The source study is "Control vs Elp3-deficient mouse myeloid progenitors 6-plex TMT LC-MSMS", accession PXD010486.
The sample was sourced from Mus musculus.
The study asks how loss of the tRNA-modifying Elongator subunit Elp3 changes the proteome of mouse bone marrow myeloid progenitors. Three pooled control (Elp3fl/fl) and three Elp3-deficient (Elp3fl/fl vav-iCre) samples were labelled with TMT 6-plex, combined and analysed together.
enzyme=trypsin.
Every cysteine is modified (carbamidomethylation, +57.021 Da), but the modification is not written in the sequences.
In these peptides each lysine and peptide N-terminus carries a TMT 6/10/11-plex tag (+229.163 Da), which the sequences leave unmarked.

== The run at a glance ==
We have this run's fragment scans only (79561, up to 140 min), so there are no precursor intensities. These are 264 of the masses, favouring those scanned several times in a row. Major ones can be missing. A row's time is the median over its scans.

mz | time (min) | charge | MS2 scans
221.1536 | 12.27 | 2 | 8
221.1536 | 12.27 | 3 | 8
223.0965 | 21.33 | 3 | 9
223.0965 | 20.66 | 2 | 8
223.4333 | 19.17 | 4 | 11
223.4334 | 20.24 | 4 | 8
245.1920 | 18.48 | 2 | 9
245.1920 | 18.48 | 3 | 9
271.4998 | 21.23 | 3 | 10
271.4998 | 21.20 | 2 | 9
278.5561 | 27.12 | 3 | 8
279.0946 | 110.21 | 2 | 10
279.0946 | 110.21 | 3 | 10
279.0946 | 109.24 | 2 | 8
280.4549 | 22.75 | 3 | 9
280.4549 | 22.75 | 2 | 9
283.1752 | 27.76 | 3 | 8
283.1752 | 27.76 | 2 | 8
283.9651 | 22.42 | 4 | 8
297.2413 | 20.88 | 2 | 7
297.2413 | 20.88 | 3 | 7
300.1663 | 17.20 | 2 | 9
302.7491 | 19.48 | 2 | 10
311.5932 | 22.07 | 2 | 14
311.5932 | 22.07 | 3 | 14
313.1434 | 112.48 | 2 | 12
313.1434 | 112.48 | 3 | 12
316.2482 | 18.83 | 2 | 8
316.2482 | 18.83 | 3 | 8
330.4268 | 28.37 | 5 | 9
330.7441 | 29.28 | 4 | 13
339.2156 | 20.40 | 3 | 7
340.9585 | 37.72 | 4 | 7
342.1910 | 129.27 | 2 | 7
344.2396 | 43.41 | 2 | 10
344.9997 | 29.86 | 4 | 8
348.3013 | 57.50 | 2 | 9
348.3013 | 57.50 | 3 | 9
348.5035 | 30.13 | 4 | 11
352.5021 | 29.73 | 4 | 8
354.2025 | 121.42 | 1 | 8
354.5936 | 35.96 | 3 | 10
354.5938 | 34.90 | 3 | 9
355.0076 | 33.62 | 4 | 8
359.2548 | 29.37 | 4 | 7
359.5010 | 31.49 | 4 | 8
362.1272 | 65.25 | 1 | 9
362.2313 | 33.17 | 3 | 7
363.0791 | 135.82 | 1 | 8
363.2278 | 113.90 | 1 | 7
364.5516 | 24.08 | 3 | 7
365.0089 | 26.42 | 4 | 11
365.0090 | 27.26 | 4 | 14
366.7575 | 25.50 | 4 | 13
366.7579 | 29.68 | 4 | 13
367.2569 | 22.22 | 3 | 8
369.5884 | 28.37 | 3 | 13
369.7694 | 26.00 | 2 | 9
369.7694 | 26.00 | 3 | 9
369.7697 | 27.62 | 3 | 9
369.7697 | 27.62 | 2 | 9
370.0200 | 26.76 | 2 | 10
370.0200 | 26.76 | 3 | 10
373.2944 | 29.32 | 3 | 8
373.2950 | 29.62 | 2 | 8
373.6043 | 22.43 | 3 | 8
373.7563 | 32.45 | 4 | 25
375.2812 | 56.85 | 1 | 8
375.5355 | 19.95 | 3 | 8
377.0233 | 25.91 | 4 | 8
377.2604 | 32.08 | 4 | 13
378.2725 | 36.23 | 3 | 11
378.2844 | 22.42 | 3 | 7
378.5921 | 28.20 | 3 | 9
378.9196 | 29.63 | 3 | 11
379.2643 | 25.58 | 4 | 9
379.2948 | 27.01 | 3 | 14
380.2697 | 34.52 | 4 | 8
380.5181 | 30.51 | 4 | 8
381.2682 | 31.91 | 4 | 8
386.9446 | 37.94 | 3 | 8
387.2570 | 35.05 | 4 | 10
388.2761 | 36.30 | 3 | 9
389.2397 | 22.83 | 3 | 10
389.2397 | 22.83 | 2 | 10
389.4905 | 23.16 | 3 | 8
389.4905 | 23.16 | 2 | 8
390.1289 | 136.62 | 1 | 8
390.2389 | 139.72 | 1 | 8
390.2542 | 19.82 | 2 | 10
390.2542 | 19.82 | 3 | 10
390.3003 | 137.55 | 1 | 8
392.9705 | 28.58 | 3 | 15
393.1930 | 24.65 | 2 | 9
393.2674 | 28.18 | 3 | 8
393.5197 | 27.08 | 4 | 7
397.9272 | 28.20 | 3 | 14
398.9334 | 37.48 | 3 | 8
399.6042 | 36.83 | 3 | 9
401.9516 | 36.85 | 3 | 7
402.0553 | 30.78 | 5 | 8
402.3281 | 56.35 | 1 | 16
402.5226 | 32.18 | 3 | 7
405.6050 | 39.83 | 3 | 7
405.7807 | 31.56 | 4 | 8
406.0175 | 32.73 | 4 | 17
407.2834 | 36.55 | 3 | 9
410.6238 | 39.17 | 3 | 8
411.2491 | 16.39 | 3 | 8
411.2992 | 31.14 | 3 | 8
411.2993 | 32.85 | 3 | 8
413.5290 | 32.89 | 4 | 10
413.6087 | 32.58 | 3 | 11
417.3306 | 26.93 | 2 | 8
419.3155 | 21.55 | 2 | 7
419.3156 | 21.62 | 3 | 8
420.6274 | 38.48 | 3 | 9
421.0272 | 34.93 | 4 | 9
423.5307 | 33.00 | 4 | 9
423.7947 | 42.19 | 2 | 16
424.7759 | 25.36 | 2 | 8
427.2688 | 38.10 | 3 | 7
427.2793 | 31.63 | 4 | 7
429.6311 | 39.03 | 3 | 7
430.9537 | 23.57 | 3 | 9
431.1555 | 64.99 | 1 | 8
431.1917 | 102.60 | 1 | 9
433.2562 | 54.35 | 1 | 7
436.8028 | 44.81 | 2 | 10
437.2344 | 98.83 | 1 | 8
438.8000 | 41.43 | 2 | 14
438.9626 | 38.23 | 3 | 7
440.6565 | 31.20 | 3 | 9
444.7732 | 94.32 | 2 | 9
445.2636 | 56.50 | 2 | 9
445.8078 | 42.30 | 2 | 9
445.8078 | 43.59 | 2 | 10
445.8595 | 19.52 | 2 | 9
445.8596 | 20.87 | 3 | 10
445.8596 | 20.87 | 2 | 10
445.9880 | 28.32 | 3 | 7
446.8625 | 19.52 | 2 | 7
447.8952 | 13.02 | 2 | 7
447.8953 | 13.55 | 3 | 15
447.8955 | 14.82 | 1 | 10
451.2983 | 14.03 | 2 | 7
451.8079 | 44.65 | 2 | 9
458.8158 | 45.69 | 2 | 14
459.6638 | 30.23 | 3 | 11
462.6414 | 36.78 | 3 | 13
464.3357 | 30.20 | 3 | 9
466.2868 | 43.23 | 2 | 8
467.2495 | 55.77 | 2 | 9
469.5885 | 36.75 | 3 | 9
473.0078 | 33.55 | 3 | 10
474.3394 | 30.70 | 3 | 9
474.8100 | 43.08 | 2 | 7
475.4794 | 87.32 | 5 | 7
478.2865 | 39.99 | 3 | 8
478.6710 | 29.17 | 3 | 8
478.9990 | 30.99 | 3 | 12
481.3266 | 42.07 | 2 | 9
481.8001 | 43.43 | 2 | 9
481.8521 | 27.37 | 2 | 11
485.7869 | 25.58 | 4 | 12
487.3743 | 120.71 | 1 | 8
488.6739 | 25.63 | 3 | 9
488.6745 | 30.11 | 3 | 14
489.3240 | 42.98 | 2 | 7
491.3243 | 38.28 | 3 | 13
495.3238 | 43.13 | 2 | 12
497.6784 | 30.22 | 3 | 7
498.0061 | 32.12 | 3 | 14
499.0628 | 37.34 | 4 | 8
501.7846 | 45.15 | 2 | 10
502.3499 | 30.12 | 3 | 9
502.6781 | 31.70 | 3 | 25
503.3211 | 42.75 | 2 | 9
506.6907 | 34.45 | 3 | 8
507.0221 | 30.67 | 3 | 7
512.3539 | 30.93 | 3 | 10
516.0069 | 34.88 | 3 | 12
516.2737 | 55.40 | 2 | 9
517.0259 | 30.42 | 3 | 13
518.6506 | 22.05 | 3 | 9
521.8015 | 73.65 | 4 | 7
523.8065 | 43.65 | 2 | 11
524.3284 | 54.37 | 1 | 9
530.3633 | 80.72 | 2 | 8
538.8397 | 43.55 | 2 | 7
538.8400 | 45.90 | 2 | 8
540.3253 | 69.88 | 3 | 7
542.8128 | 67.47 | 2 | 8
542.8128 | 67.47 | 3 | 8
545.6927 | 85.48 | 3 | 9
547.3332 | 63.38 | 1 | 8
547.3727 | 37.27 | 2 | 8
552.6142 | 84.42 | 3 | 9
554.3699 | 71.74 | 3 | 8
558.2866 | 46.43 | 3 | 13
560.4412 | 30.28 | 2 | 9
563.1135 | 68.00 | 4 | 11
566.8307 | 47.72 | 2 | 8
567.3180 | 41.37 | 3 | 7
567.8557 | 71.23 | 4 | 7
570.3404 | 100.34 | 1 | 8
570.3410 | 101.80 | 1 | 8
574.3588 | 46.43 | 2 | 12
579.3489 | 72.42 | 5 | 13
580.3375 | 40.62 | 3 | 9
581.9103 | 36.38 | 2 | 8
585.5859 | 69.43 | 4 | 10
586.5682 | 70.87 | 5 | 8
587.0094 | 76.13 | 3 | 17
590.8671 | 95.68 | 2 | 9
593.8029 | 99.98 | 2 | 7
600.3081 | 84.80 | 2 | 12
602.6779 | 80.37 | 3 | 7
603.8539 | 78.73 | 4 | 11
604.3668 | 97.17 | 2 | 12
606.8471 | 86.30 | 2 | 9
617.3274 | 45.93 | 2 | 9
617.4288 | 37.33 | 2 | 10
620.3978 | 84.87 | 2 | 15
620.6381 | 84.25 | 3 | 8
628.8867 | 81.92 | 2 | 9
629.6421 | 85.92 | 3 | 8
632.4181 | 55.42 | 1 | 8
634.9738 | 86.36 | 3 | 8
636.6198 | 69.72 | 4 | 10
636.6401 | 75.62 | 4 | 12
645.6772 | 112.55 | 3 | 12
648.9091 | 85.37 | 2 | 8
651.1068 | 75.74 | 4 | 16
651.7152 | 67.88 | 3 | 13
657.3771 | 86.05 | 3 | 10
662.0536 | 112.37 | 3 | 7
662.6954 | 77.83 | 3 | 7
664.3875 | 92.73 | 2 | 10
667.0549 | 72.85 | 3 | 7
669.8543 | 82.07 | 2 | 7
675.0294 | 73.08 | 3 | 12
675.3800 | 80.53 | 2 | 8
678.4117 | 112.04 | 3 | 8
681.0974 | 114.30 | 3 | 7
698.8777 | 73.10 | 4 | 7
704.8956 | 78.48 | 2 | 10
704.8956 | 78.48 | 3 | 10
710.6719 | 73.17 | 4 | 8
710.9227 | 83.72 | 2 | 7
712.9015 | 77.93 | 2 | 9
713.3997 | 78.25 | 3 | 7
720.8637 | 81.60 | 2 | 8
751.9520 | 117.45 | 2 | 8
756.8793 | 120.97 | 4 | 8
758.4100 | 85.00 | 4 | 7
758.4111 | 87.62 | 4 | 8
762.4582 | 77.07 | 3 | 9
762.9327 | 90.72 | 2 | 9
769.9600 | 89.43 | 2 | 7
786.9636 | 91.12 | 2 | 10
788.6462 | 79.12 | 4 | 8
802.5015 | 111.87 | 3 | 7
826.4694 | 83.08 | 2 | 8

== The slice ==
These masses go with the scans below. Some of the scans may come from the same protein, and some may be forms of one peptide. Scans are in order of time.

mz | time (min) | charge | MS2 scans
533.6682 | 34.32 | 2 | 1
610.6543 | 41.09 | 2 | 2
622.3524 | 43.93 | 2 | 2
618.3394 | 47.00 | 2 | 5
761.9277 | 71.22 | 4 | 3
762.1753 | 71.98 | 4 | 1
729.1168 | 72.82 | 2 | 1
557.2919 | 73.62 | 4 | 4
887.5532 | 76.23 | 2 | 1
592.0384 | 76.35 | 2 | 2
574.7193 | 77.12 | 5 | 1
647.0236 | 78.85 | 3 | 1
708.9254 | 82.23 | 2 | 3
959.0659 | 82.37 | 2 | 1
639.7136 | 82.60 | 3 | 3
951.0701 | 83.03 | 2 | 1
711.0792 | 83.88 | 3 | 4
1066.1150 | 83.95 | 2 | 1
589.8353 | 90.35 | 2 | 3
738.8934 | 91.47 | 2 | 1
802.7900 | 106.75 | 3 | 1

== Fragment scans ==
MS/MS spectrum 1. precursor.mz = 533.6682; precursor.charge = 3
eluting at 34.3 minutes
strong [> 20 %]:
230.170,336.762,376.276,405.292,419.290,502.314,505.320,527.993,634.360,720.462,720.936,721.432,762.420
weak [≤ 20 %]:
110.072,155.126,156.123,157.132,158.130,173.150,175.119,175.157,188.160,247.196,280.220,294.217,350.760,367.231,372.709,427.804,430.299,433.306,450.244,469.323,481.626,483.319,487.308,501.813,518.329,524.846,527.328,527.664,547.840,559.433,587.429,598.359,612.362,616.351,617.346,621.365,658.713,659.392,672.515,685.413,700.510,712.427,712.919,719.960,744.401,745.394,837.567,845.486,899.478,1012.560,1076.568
Assignments:
376.276 y1
505.320 y2
634.360 y3
762.420 y4
899.478 y5
450.244 y5(2+)
1012.560 y6
587.429 b1
294.217 b1(2+)
700.510 b2
350.760 b2(2+)
837.567 b3
419.290 b3(2+)
483.319 b4(2+)
547.840 b5(2+)
612.362 b6(2+)
487.308 y2-18
616.351 y3-18
745.394 y4-17
372.709 y4-18(2+)
559.433 a1
672.515 a2
527.664 p-18(3+)
527.993 p-17(3+)
110.072 H immonium
230.170 cleaved tag
Putative peptide: KLHQEEK (high, 99%)
From: Septin-6 (Septin6, Q9R1T4)

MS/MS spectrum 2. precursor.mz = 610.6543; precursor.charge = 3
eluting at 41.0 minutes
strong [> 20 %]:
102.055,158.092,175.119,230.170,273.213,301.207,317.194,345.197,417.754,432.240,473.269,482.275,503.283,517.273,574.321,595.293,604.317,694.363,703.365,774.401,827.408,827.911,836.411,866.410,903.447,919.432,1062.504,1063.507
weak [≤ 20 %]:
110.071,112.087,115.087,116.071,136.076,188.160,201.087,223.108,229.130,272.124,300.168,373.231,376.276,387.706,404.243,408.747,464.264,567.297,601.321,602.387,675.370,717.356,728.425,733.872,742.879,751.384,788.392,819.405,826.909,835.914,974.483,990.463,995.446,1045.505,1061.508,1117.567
Assignments: -
Putative peptide: unidentified

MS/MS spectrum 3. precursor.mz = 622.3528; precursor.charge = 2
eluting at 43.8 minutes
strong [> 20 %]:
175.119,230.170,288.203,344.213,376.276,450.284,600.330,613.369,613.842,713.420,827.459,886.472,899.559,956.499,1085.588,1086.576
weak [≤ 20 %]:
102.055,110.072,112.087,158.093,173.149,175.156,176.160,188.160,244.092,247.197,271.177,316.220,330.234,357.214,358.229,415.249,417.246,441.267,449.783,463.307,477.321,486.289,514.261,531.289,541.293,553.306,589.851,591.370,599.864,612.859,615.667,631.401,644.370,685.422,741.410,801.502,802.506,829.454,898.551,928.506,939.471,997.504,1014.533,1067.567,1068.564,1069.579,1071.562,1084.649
Assignments:
175.119 y1
288.203 y2
417.246 y3
531.289 y4
644.370 y5
829.454 y7
886.472 y8
358.229 b1
415.249 b2
486.289 b3
600.330 b4
713.420 b5
827.459 b6
956.499 b7
1069.579 b8
158.093 y1-17
271.177 y2-17
514.261 y4-17
939.471 b7-17
330.234 a1
685.422 a5
928.506 a7
613.842 p-17(2+)
244.092 internal-NE
102.055 E immonium
112.087 R-17 immonium
230.170 cleaved tag
Putative peptide: QGANINEIR (high, 99%)
From: Poly(rC)-binding protein 1 (Pcbp1, P60335)

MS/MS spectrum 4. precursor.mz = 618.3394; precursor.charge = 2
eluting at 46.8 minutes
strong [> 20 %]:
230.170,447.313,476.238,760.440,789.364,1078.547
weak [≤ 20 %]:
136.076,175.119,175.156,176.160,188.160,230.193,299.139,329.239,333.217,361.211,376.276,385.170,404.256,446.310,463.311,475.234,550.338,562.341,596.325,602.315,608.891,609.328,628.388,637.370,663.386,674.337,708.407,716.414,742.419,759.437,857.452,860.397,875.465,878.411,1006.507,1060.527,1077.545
Assignments:
376.276 y1
447.313 y2
562.341 y3
663.386 y4
760.440 y5
875.465 y6
361.211 b1
476.238 b2
674.337 b4
789.364 b5
860.397 b6
857.452 y6-18
333.217 a1
609.328 p-18(2+)
385.170 internal-PTDA
230.170 cleaved tag
Putative peptide: MDPTDAK (high, 99%)
From: Hsp90 co-chaperone Cdc37 (Cdc37, Q61081)

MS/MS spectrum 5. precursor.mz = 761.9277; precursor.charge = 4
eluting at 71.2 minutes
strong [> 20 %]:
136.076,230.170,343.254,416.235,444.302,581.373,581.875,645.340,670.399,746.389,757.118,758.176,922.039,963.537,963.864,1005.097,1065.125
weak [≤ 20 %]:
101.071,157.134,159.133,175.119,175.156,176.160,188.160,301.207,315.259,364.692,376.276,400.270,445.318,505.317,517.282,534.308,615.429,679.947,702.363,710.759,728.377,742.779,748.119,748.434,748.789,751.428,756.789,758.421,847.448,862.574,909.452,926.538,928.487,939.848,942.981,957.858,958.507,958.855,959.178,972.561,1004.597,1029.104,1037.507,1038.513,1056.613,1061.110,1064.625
Assignments:
376.276 y1
505.317 y2
862.574 y3
581.373 y5(2+)
1004.597 y10(2+)
301.207 b1
416.235 b2
517.282 b3
645.340 b4
746.389 b5
909.452 b6
1037.507 b7
728.377 b5-18
847.448 internal-PYNKD
101.071 Q immonium
136.076 Y immonium
230.170 cleaved tag
581.875 y5(2+) iso1
1038.513 b7 iso1
Putative peptide: ADTQTYQPYNKDWIKEK (high, 99%)
From: Enhancer of rudimentary homolog (Erh, P84089)

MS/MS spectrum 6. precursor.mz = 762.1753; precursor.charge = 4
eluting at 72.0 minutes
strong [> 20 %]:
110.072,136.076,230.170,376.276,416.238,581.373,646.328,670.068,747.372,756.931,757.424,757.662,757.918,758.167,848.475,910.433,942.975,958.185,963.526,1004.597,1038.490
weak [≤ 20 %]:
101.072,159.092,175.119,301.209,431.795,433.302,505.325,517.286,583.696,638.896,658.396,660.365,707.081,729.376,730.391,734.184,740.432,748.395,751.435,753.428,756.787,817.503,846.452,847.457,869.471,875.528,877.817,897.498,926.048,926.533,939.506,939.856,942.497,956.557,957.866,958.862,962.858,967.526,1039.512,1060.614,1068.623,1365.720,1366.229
Compared with scan 5, the neutral mass is about 0.99 Da heavier. Shared peaks include that scan's b1, b2, b3, y1, y2, y5(2+) and y10(2+). Moved by the same mass: that scan's b4 to 646.328, b5 to 747.372, b6 to 910.433, b7 to 1038.490.
Assignments:
376.276 y1
505.325 y2
431.795 y3(2+)
581.373 y5(2+)
638.896 y6(2+)
817.503 y7(2+)
1004.597 y10(2+)
670.068 y10(3+)
1068.623 y11(2+)
301.209 b1
416.238 b2
517.286 b3
646.328 b4
747.372 b5
910.433 b6
1038.490 b7
942.975 b12(2+)
729.376 b5-18
757.662 p-18(4+)
757.918 p-17(4+)
847.457 internal-PYNKD
101.072 Q immonium
136.076 Y immonium
159.092 W immonium
230.170 cleaved tag
758.167 p-17(4+) iso1
Putative peptide: ADTQ[+0.9840]TYQPYNKDWIKEK (high, 99%)
From: Enhancer of rudimentary homolog (Erh, P84089)

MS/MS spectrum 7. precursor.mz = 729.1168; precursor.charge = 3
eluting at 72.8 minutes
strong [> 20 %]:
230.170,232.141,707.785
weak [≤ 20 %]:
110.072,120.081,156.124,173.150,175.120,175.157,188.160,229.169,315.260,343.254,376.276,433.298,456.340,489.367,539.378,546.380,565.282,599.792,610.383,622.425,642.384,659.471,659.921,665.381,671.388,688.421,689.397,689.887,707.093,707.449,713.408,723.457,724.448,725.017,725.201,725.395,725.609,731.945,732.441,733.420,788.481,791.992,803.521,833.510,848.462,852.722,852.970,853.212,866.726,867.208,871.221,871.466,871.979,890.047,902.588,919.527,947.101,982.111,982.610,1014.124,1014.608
Assignments:
376.276 y1
433.298 y2
546.380 y3
659.471 y4
803.521 y6
902.588 y7
723.457 y10(2+)
791.992 y11(2+)
343.254 b1
456.340 b2
642.384 b7(2+)
1014.608 y8-17
539.378 b3-64
315.260 a1
707.785 p-64(3+)
110.072 H immonium
230.170 cleaved tag
Putative peptide: LLM[+15.9949]HGKEVGSIIGK (high, 99%)
From: Poly(rC)-binding protein 1 (Pcbp1, P60335) (or a close relative)

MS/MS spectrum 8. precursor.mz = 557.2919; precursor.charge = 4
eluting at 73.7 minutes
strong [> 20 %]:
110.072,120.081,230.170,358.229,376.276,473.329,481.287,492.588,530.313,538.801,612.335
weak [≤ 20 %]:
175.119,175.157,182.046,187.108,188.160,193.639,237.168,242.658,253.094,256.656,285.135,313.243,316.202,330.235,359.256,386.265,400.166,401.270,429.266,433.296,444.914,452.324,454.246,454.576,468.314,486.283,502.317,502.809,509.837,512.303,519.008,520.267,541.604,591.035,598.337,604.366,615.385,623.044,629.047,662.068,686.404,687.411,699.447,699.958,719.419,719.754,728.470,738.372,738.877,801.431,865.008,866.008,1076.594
Assignments:
376.276 y1
473.329 y2
237.168 y2(2+)
604.366 y3
193.639 b1(2+)
481.287 b6(2+)
1076.594 b7
538.801 b7(2+)
612.335 b8(2+)
454.246 b9(3+)
738.372 b10(2+)
492.588 b10(3+)
541.604 b11(3+)
687.411 y4-64
468.314 b2-17
615.385 b3-17
728.470 b4-17
253.094 internal-HD
285.135 internal-FH
110.072 H immonium
120.081 F immonium
230.170 cleaved tag
454.576 b9(3+) iso1
738.877 b10(2+) iso1
Putative peptide: RVFITDDFHDM[+15.9949]MPK (fairly high, 95%)
From: Endoplasmin (Hsp90b1, P08113)

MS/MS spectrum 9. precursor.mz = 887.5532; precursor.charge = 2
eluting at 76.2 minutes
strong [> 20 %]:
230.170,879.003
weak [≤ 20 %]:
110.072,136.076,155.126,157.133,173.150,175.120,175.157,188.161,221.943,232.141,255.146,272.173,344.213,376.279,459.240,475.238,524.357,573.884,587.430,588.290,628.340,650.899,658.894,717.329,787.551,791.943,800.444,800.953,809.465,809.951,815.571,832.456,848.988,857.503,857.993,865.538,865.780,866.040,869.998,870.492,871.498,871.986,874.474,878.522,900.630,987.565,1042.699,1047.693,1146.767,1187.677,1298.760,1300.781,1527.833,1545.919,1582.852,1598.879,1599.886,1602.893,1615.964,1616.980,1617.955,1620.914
Assignments:
175.120 y1
272.173 y2
628.340 y6
874.474 y8
987.565 y9
1187.677 y11
587.430 b1
787.551 b3
900.630 b4
1047.693 b5
1146.767 b6
573.884 b6(2+)
255.146 y2-17
230.170 cleaved tag
Putative peptide: KSILFVPTSAPR (high, 99%)
From: Endoplasmin (Hsp90b1, P08113)

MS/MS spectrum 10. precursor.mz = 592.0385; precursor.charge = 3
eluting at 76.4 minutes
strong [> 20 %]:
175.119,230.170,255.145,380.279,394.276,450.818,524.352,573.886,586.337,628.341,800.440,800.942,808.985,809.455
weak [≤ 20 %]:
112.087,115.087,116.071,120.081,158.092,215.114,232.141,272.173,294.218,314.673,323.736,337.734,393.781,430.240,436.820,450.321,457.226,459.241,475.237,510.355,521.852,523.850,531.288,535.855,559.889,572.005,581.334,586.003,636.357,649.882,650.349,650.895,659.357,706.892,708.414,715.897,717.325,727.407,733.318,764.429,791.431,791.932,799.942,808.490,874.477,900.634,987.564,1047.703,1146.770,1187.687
Same neutral mass as scan 9, at another charge and at about the same time. Shared peaks include scan 9's b6, b6(2+), y1, y2, y6, y8, y9 and y11.
Assignments:
175.119 y1
272.173 y2
430.240 y4
531.288 y5
628.341 y6
314.673 y6(2+)
727.407 y7
874.477 y8
987.564 y9
1187.687 y11
294.218 b1(2+)
337.734 b2(2+)
394.276 b3(2+)
900.634 b4
450.818 b4(2+)
1047.703 b5
524.352 b5(2+)
1146.770 b6
573.886 b6(2+)
158.092 y1-17
255.145 y2-17
112.087 R-17 immonium
120.081 F immonium
230.170 cleaved tag
Putative peptide: KSILFVPTSAPR (high, 99%)
From: Endoplasmin (Hsp90b1, P08113)

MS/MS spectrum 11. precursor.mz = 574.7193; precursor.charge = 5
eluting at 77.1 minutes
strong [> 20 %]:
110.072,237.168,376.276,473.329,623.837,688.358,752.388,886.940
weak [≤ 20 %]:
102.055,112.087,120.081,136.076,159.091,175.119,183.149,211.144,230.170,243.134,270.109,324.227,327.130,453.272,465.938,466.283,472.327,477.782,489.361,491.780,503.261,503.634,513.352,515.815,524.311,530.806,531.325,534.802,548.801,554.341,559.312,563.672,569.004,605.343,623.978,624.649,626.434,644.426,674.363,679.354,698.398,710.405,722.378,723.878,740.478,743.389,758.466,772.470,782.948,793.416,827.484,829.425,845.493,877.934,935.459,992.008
Assignments:
376.276 y1
473.329 y2
237.168 y2(2+)
772.470 y5
503.261 b3
466.283 b5(2+)
530.806 b6(2+)
559.312 b7(2+)
623.837 b8(2+)
688.358 b9(2+)
723.878 b10(2+)
752.388 b11(2+)
829.425 b13(2+)
886.940 b14(2+)
935.459 b15(2+)
992.008 b16(2+)
679.354 b9-18(2+)
743.389 b11-18(2+)
877.934 b14-18(2+)
183.149 internal-PL-28
211.144 internal-PL
243.134 internal-LE
270.109 internal-PGD
324.227 internal-PLL
327.130 internal-GPGD
453.272 internal-PLLE
524.311 internal-PLLEA
102.055 E immonium
230.170 cleaved tag
Putative peptide: SGEAKEGEEAGPGDPLLEAVPK as its M+2 isotope (high, 99%)
From: Hsp90 co-chaperone Cdc37 (Cdc37, Q61081)

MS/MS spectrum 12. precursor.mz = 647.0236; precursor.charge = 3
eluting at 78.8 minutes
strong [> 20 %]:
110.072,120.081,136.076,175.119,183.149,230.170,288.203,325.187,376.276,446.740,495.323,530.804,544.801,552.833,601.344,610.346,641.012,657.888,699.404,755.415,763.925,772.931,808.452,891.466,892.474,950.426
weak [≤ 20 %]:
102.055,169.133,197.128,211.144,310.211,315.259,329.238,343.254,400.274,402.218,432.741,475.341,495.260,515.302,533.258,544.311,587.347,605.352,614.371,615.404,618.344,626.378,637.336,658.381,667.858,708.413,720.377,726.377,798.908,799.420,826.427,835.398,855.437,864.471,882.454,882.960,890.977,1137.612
Assignments:
175.119 y1
288.203 y2
495.323 y7(2+)
552.833 y8(2+)
610.346 y9(2+)
667.858 y10(2+)
798.908 y12(2+)
343.254 b1
605.352 b3
720.377 b4
835.398 b5
950.426 b6
726.377 b9(2+)
826.427 b11(2+)
544.311 y8-17(2+)
601.344 y9-18(2+)
587.347 b3-18
315.259 a1
641.012 p-18(3+)
615.404 internal-SGKI
120.081 F immonium
230.170 cleaved tag
Putative peptide: LFDDDDSGKISLR (high, 99%)
From: Centrin-3 (Cetn3, O35648)

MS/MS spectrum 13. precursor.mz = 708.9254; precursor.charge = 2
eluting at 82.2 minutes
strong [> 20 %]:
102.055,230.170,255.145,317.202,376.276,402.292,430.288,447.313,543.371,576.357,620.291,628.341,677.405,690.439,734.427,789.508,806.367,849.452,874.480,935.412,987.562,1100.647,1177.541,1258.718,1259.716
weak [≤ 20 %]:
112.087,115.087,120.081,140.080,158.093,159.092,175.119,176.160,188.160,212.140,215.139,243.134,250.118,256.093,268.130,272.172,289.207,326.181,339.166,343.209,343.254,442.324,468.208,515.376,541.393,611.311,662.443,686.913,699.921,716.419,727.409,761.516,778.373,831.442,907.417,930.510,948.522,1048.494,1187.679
Relative to scan 9, this peptide measures about 357.26 Da lighter. The peaks in common include that scan's y1, y2, y6, y8 and y9. Shifted by that mass: that scan's b3 to 430.288 (b2 here), b4 to 543.371 (b3 here), b5 to 690.439 (b4 here), b6 to 789.508 (b5 here).
Assignments:
175.119 y1
272.172 y2
343.209 y3
628.341 y6
727.409 y7
874.480 y8
987.562 y9
1100.647 y10
317.202 b1
430.288 b2
543.371 b3
690.439 b4
789.508 b5
158.093 y1-17
255.145 y2-17
326.181 y3-17
611.311 y6-17
289.207 a1
402.292 a2
515.376 a3
662.443 a4
761.516 a5
699.921 p-18(2+)
112.087 R-17 immonium
120.081 F immonium
230.170 cleaved tag
Putative peptide: SILFVPTSAPR (high, 99%)
From: Endoplasmin (Hsp90b1, P08113)

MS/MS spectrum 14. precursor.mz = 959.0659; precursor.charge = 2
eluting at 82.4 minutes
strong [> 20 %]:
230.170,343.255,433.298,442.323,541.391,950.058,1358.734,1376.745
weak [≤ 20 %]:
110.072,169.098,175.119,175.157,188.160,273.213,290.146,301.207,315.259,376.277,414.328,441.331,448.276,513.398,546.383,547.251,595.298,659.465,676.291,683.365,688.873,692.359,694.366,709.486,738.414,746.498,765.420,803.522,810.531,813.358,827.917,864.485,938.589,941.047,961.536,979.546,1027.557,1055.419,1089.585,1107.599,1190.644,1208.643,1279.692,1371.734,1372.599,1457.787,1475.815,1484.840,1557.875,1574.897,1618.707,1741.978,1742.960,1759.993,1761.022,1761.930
Assignments: -
Putative peptide: no peptide assigned

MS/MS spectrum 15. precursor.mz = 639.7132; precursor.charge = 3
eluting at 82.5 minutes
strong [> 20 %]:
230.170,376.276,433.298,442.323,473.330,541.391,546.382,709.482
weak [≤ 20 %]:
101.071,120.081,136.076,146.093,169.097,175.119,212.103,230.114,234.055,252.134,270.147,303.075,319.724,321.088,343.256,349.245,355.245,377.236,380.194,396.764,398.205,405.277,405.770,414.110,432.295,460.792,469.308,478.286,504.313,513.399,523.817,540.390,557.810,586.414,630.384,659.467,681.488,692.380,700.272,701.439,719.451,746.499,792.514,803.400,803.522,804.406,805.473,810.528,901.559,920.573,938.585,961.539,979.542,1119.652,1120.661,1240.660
Assignments: -
Putative peptide: no peptide assigned

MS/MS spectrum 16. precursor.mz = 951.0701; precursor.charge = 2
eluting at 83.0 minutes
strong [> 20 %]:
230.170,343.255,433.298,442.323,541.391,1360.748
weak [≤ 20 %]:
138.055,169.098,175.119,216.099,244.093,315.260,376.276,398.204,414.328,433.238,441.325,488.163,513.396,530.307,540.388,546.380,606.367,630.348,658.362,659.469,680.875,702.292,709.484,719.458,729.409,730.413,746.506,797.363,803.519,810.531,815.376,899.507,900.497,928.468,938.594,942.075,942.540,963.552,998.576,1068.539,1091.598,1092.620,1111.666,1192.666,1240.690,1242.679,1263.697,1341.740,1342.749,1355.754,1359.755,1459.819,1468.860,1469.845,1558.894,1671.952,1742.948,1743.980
Assignments:
376.276 y1
433.298 y2
546.380 y3
659.469 y4
746.506 y5
803.519 y6
963.552 y7
1091.598 y8
1192.666 y9
1263.697 y10
1360.748 y11
680.875 y11(2+)
1459.819 y12
730.413 y12(2+)
1558.894 y13
343.255 b1
442.323 b2
541.391 b3
709.484 b5
810.531 b6
938.594 b7
1242.679 b10
1355.754 b11
1468.860 b12
1342.749 y11-18
315.260 a1
414.328 a2
513.396 a3
942.075 p-18(2+)
942.540 p-17(2+)
169.098 internal-PA
398.204 internal-PATQ
230.170 cleaved tag
Putative peptide: LVVPATQCGSLIGK (high, 99%)
From: Poly(rC)-binding protein 1 (Pcbp1, P60335)

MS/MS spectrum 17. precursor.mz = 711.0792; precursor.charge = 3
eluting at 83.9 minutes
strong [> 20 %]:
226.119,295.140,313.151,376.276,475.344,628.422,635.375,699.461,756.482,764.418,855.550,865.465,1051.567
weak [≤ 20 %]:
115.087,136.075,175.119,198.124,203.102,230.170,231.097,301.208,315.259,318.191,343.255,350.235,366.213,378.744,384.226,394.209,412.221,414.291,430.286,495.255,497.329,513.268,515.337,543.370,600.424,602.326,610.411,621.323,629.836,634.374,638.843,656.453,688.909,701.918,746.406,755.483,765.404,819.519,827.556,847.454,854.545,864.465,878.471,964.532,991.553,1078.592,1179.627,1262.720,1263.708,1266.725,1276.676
Assignments:
376.276 y1
475.344 y2
635.375 y3
318.191 y3(2+)
764.418 y4
865.465 y5
964.532 y6
1051.567 y7
1179.627 y8
1276.676 y9
638.843 y9(2+)
301.208 b1
414.291 b2
515.337 b3
628.422 b4
699.461 b5
756.482 b6
855.550 b7
746.406 y4-18
847.454 y5-18
629.836 y9-18(2+)
497.329 b3-18
610.411 b4-18
827.556 a7
198.124 internal-PQ-28
203.102 internal-TE-28
226.119 internal-PQ
231.097 internal-TE
295.140 internal-PQS-18
313.151 internal-PQS
412.221 internal-VPQS
513.268 internal-PQSVT
230.170 cleaved tag
Putative peptide: AITIAGVPQSVTECVK (high, 99%)
From: Poly(rC)-binding protein 1 (Pcbp1, P60335)
Likely interfering peptide: LSILYPATTGR/2 at m/z 710.92, with y1 175.119, b2 430.286, b3 543.370, y6 602.326, b4 656.453, b5 819.519, y8 878.471, y9 991.553, y10 1078.592

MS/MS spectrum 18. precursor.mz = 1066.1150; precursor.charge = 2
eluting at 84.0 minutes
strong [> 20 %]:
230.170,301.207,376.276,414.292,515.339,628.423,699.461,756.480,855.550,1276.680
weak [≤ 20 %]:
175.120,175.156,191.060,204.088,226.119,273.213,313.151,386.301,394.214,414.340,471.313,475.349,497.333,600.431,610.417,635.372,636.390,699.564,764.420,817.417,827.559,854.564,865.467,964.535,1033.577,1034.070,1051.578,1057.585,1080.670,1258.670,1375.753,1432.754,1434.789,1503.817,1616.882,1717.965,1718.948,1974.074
Same neutral mass as scan 17, at another charge and at about the same time. The peaks in common include scan 17's y1, y2, y3, y4, y5, y6, y7 and y9.
Assignments:
376.276 y1
475.349 y2
635.372 y3
764.420 y4
865.467 y5
964.535 y6
1051.578 y7
1276.680 y9
1375.753 y10
1432.754 y11
1503.817 y12
1616.882 y13
1717.965 y14
301.207 b1
414.292 b2
515.339 b3
628.423 b4
699.461 b5
756.480 b6
855.550 b7
1080.670 b9
1258.670 y9-18
497.333 b3-18
610.417 b4-18
273.213 a1
386.301 a2
600.431 a4
827.559 a7
1057.585 p-17(2+)
226.119 internal-PQ
313.151 internal-PQS
230.170 cleaved tag
Putative peptide: AITIAGVPQSVTECVK (high, 99%)
From: Poly(rC)-binding protein 1 (Pcbp1, P60335)

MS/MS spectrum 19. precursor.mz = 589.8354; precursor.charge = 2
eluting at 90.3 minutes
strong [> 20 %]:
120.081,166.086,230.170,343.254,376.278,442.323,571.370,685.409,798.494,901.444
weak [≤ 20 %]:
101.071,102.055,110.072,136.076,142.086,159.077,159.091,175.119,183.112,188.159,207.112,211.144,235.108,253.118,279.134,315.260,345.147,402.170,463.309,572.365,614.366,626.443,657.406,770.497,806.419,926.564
Assignments:
166.086 y1
253.118 y2
343.254 b1
442.323 b2
571.370 b3
685.409 b4
798.494 b5
235.108 y2-18
315.260 a1
770.497 a5
101.071 Q immonium
102.055 E immonium
120.081 F immonium
230.170 cleaved tag
Putative peptide: IVENLQSF (high, 99%)
From: Sarcoplasmic/endoplasmic reticulum calcium ATPase 3 (Atp2a3, Q64518)

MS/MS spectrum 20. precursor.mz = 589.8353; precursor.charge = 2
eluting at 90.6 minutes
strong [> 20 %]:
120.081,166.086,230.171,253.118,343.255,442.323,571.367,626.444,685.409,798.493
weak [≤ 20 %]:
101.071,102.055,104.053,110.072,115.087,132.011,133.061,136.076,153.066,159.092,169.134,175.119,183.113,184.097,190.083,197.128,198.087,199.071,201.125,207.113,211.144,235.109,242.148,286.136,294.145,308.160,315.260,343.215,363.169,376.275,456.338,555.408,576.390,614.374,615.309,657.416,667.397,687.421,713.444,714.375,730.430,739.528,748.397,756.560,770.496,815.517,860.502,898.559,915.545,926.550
The same precursor as scan 19 and at about the same time. Shared peaks include that scan's b1, b2, b3, b4, b5, y1 and y2.
Assignments:
166.086 y1
253.118 y2
343.255 b1
442.323 b2
571.367 b3
685.409 b4
798.493 b5
926.550 b6
235.109 y2-18
363.169 y3-18
667.397 b4-18
315.260 a1
657.416 a4
770.496 a5
898.559 a6
242.148 internal-LQ
101.071 Q immonium
102.055 E immonium
120.081 F immonium
230.171 cleaved tag
Putative peptide: IVENLQSF (high, 99%)
From: Sarcoplasmic/endoplasmic reticulum calcium ATPase 3 (Atp2a3, Q64518)

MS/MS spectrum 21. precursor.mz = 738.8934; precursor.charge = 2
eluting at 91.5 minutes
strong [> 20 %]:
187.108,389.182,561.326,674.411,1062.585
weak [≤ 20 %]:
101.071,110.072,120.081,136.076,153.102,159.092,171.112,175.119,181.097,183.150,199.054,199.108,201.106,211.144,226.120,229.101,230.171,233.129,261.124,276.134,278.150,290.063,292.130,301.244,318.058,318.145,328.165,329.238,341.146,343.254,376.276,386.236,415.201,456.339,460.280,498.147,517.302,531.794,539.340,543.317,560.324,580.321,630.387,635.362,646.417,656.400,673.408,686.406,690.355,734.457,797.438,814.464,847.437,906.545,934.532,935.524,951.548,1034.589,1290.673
Assignments:
187.108 y2
318.145 y3
415.201 y4
329.238 b1
460.280 b2
561.326 b3
674.411 b4
934.532 b6
1062.585 b7
1290.673 b9
543.317 b3-18
656.400 b4-18
301.244 a1
646.417 a4
1034.589 a7
183.150 internal-IP-28
201.106 internal-PM-28
211.144 internal-IP
226.120 internal-QP
229.101 internal-PM
233.129 internal-PY-28
261.124 internal-PY
292.130 internal-YQ
389.182 internal-PYQ
101.071 Q immonium
136.076 Y immonium
230.171 cleaved tag
Putative peptide: VMTIPYQPMPA (high, 99%)
From: Poly(rC)-binding protein 1 (Pcbp1, P60335)

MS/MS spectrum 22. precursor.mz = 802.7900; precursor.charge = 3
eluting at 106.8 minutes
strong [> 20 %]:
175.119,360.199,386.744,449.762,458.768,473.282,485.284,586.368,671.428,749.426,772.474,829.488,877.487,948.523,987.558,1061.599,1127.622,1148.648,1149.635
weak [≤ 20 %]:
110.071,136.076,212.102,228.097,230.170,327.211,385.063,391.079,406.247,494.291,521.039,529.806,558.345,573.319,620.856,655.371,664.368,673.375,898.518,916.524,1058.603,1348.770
Assignments:
175.119 y1
360.199 y3
473.282 y4
586.368 y5
749.426 y6
877.487 y7
948.523 y8
1061.599 y9
1148.648 y10
1348.770 y12
558.345 b3
671.428 b4
772.474 b5
829.488 b6
916.524 b7
987.558 b8
1058.603 b9
898.518 b7-18
1127.622 b10-18
136.076 Y immonium
230.170 cleaved tag
Putative peptide: QVTITGSAASISLAQYLINAR (high, 99%)
From: Poly(rC)-binding protein 1 (Pcbp1, P60335)

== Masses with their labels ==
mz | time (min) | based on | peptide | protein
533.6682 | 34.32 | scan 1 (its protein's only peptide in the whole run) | KLHQEEK | Septin6 (rests on one peptide)
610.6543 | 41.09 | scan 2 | no label | -
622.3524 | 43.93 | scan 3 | QGANINEIR | Pcbp1
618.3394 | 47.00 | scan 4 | MDPTDAK | Cdc37
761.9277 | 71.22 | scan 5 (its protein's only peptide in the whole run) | ADTQTYQPYNKDWIKEK | Erh (rests on one peptide)
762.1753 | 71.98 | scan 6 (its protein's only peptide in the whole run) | ADTQ[+0.9840]TYQPYNKDWIKEK | Erh (rests on one peptide)
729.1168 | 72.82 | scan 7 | LLM[+15.9949]HGKEVGSIIGK | Pcbp1 (or a close relative)
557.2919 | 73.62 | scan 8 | RVFITDDFHDM[+15.9949]MPK | Hsp90b1
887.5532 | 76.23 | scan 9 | KSILFVPTSAPR | Hsp90b1
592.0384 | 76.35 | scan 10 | KSILFVPTSAPR | Hsp90b1
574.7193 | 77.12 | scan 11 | SGEAKEGEEAGPGDPLLEAVPK as its M+2 isotope | Cdc37
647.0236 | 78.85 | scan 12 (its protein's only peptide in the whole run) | LFDDDDSGKISLR | Cetn3 (rests on one peptide)
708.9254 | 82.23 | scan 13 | SILFVPTSAPR | Hsp90b1
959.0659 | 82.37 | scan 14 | no label | -
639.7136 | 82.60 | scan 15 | no label | -
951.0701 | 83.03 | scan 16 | LVVPATQCGSLIGK | Pcbp1
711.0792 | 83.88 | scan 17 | AITIAGVPQSVTECVK | Pcbp1
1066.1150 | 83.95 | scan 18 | AITIAGVPQSVTECVK | Pcbp1
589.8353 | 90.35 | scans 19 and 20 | IVENLQSF | Atp2a3
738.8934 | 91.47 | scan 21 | VMTIPYQPMPA | Pcbp1
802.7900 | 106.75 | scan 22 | QVTITGSAASISLAQYLINAR | Pcbp1

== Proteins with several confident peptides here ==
- Scans 3, 7, 16, 17, 18, 21 and 22: 6 peptides of Poly(rC)-binding protein 1 (Pcbp1, P60335). These scans cover residues 18-31, 102-115, 145-160, 178-188, 298-306 and 326-346 of its 356 residues. 1 of the peptides could also come from a close relative.
- Scans 4 and 11: 2 peptides of Hsp90 co-chaperone Cdc37 (Cdc37, Q61081). These scans cover residues 325-331 and 349-370 of its 379 residues.
- Scans 8, 9, 10 and 13: 3 peptides of Endoplasmin (Hsp90b1, P08113). These scans cover residues 384-395 and 415-428 of its 802 residues.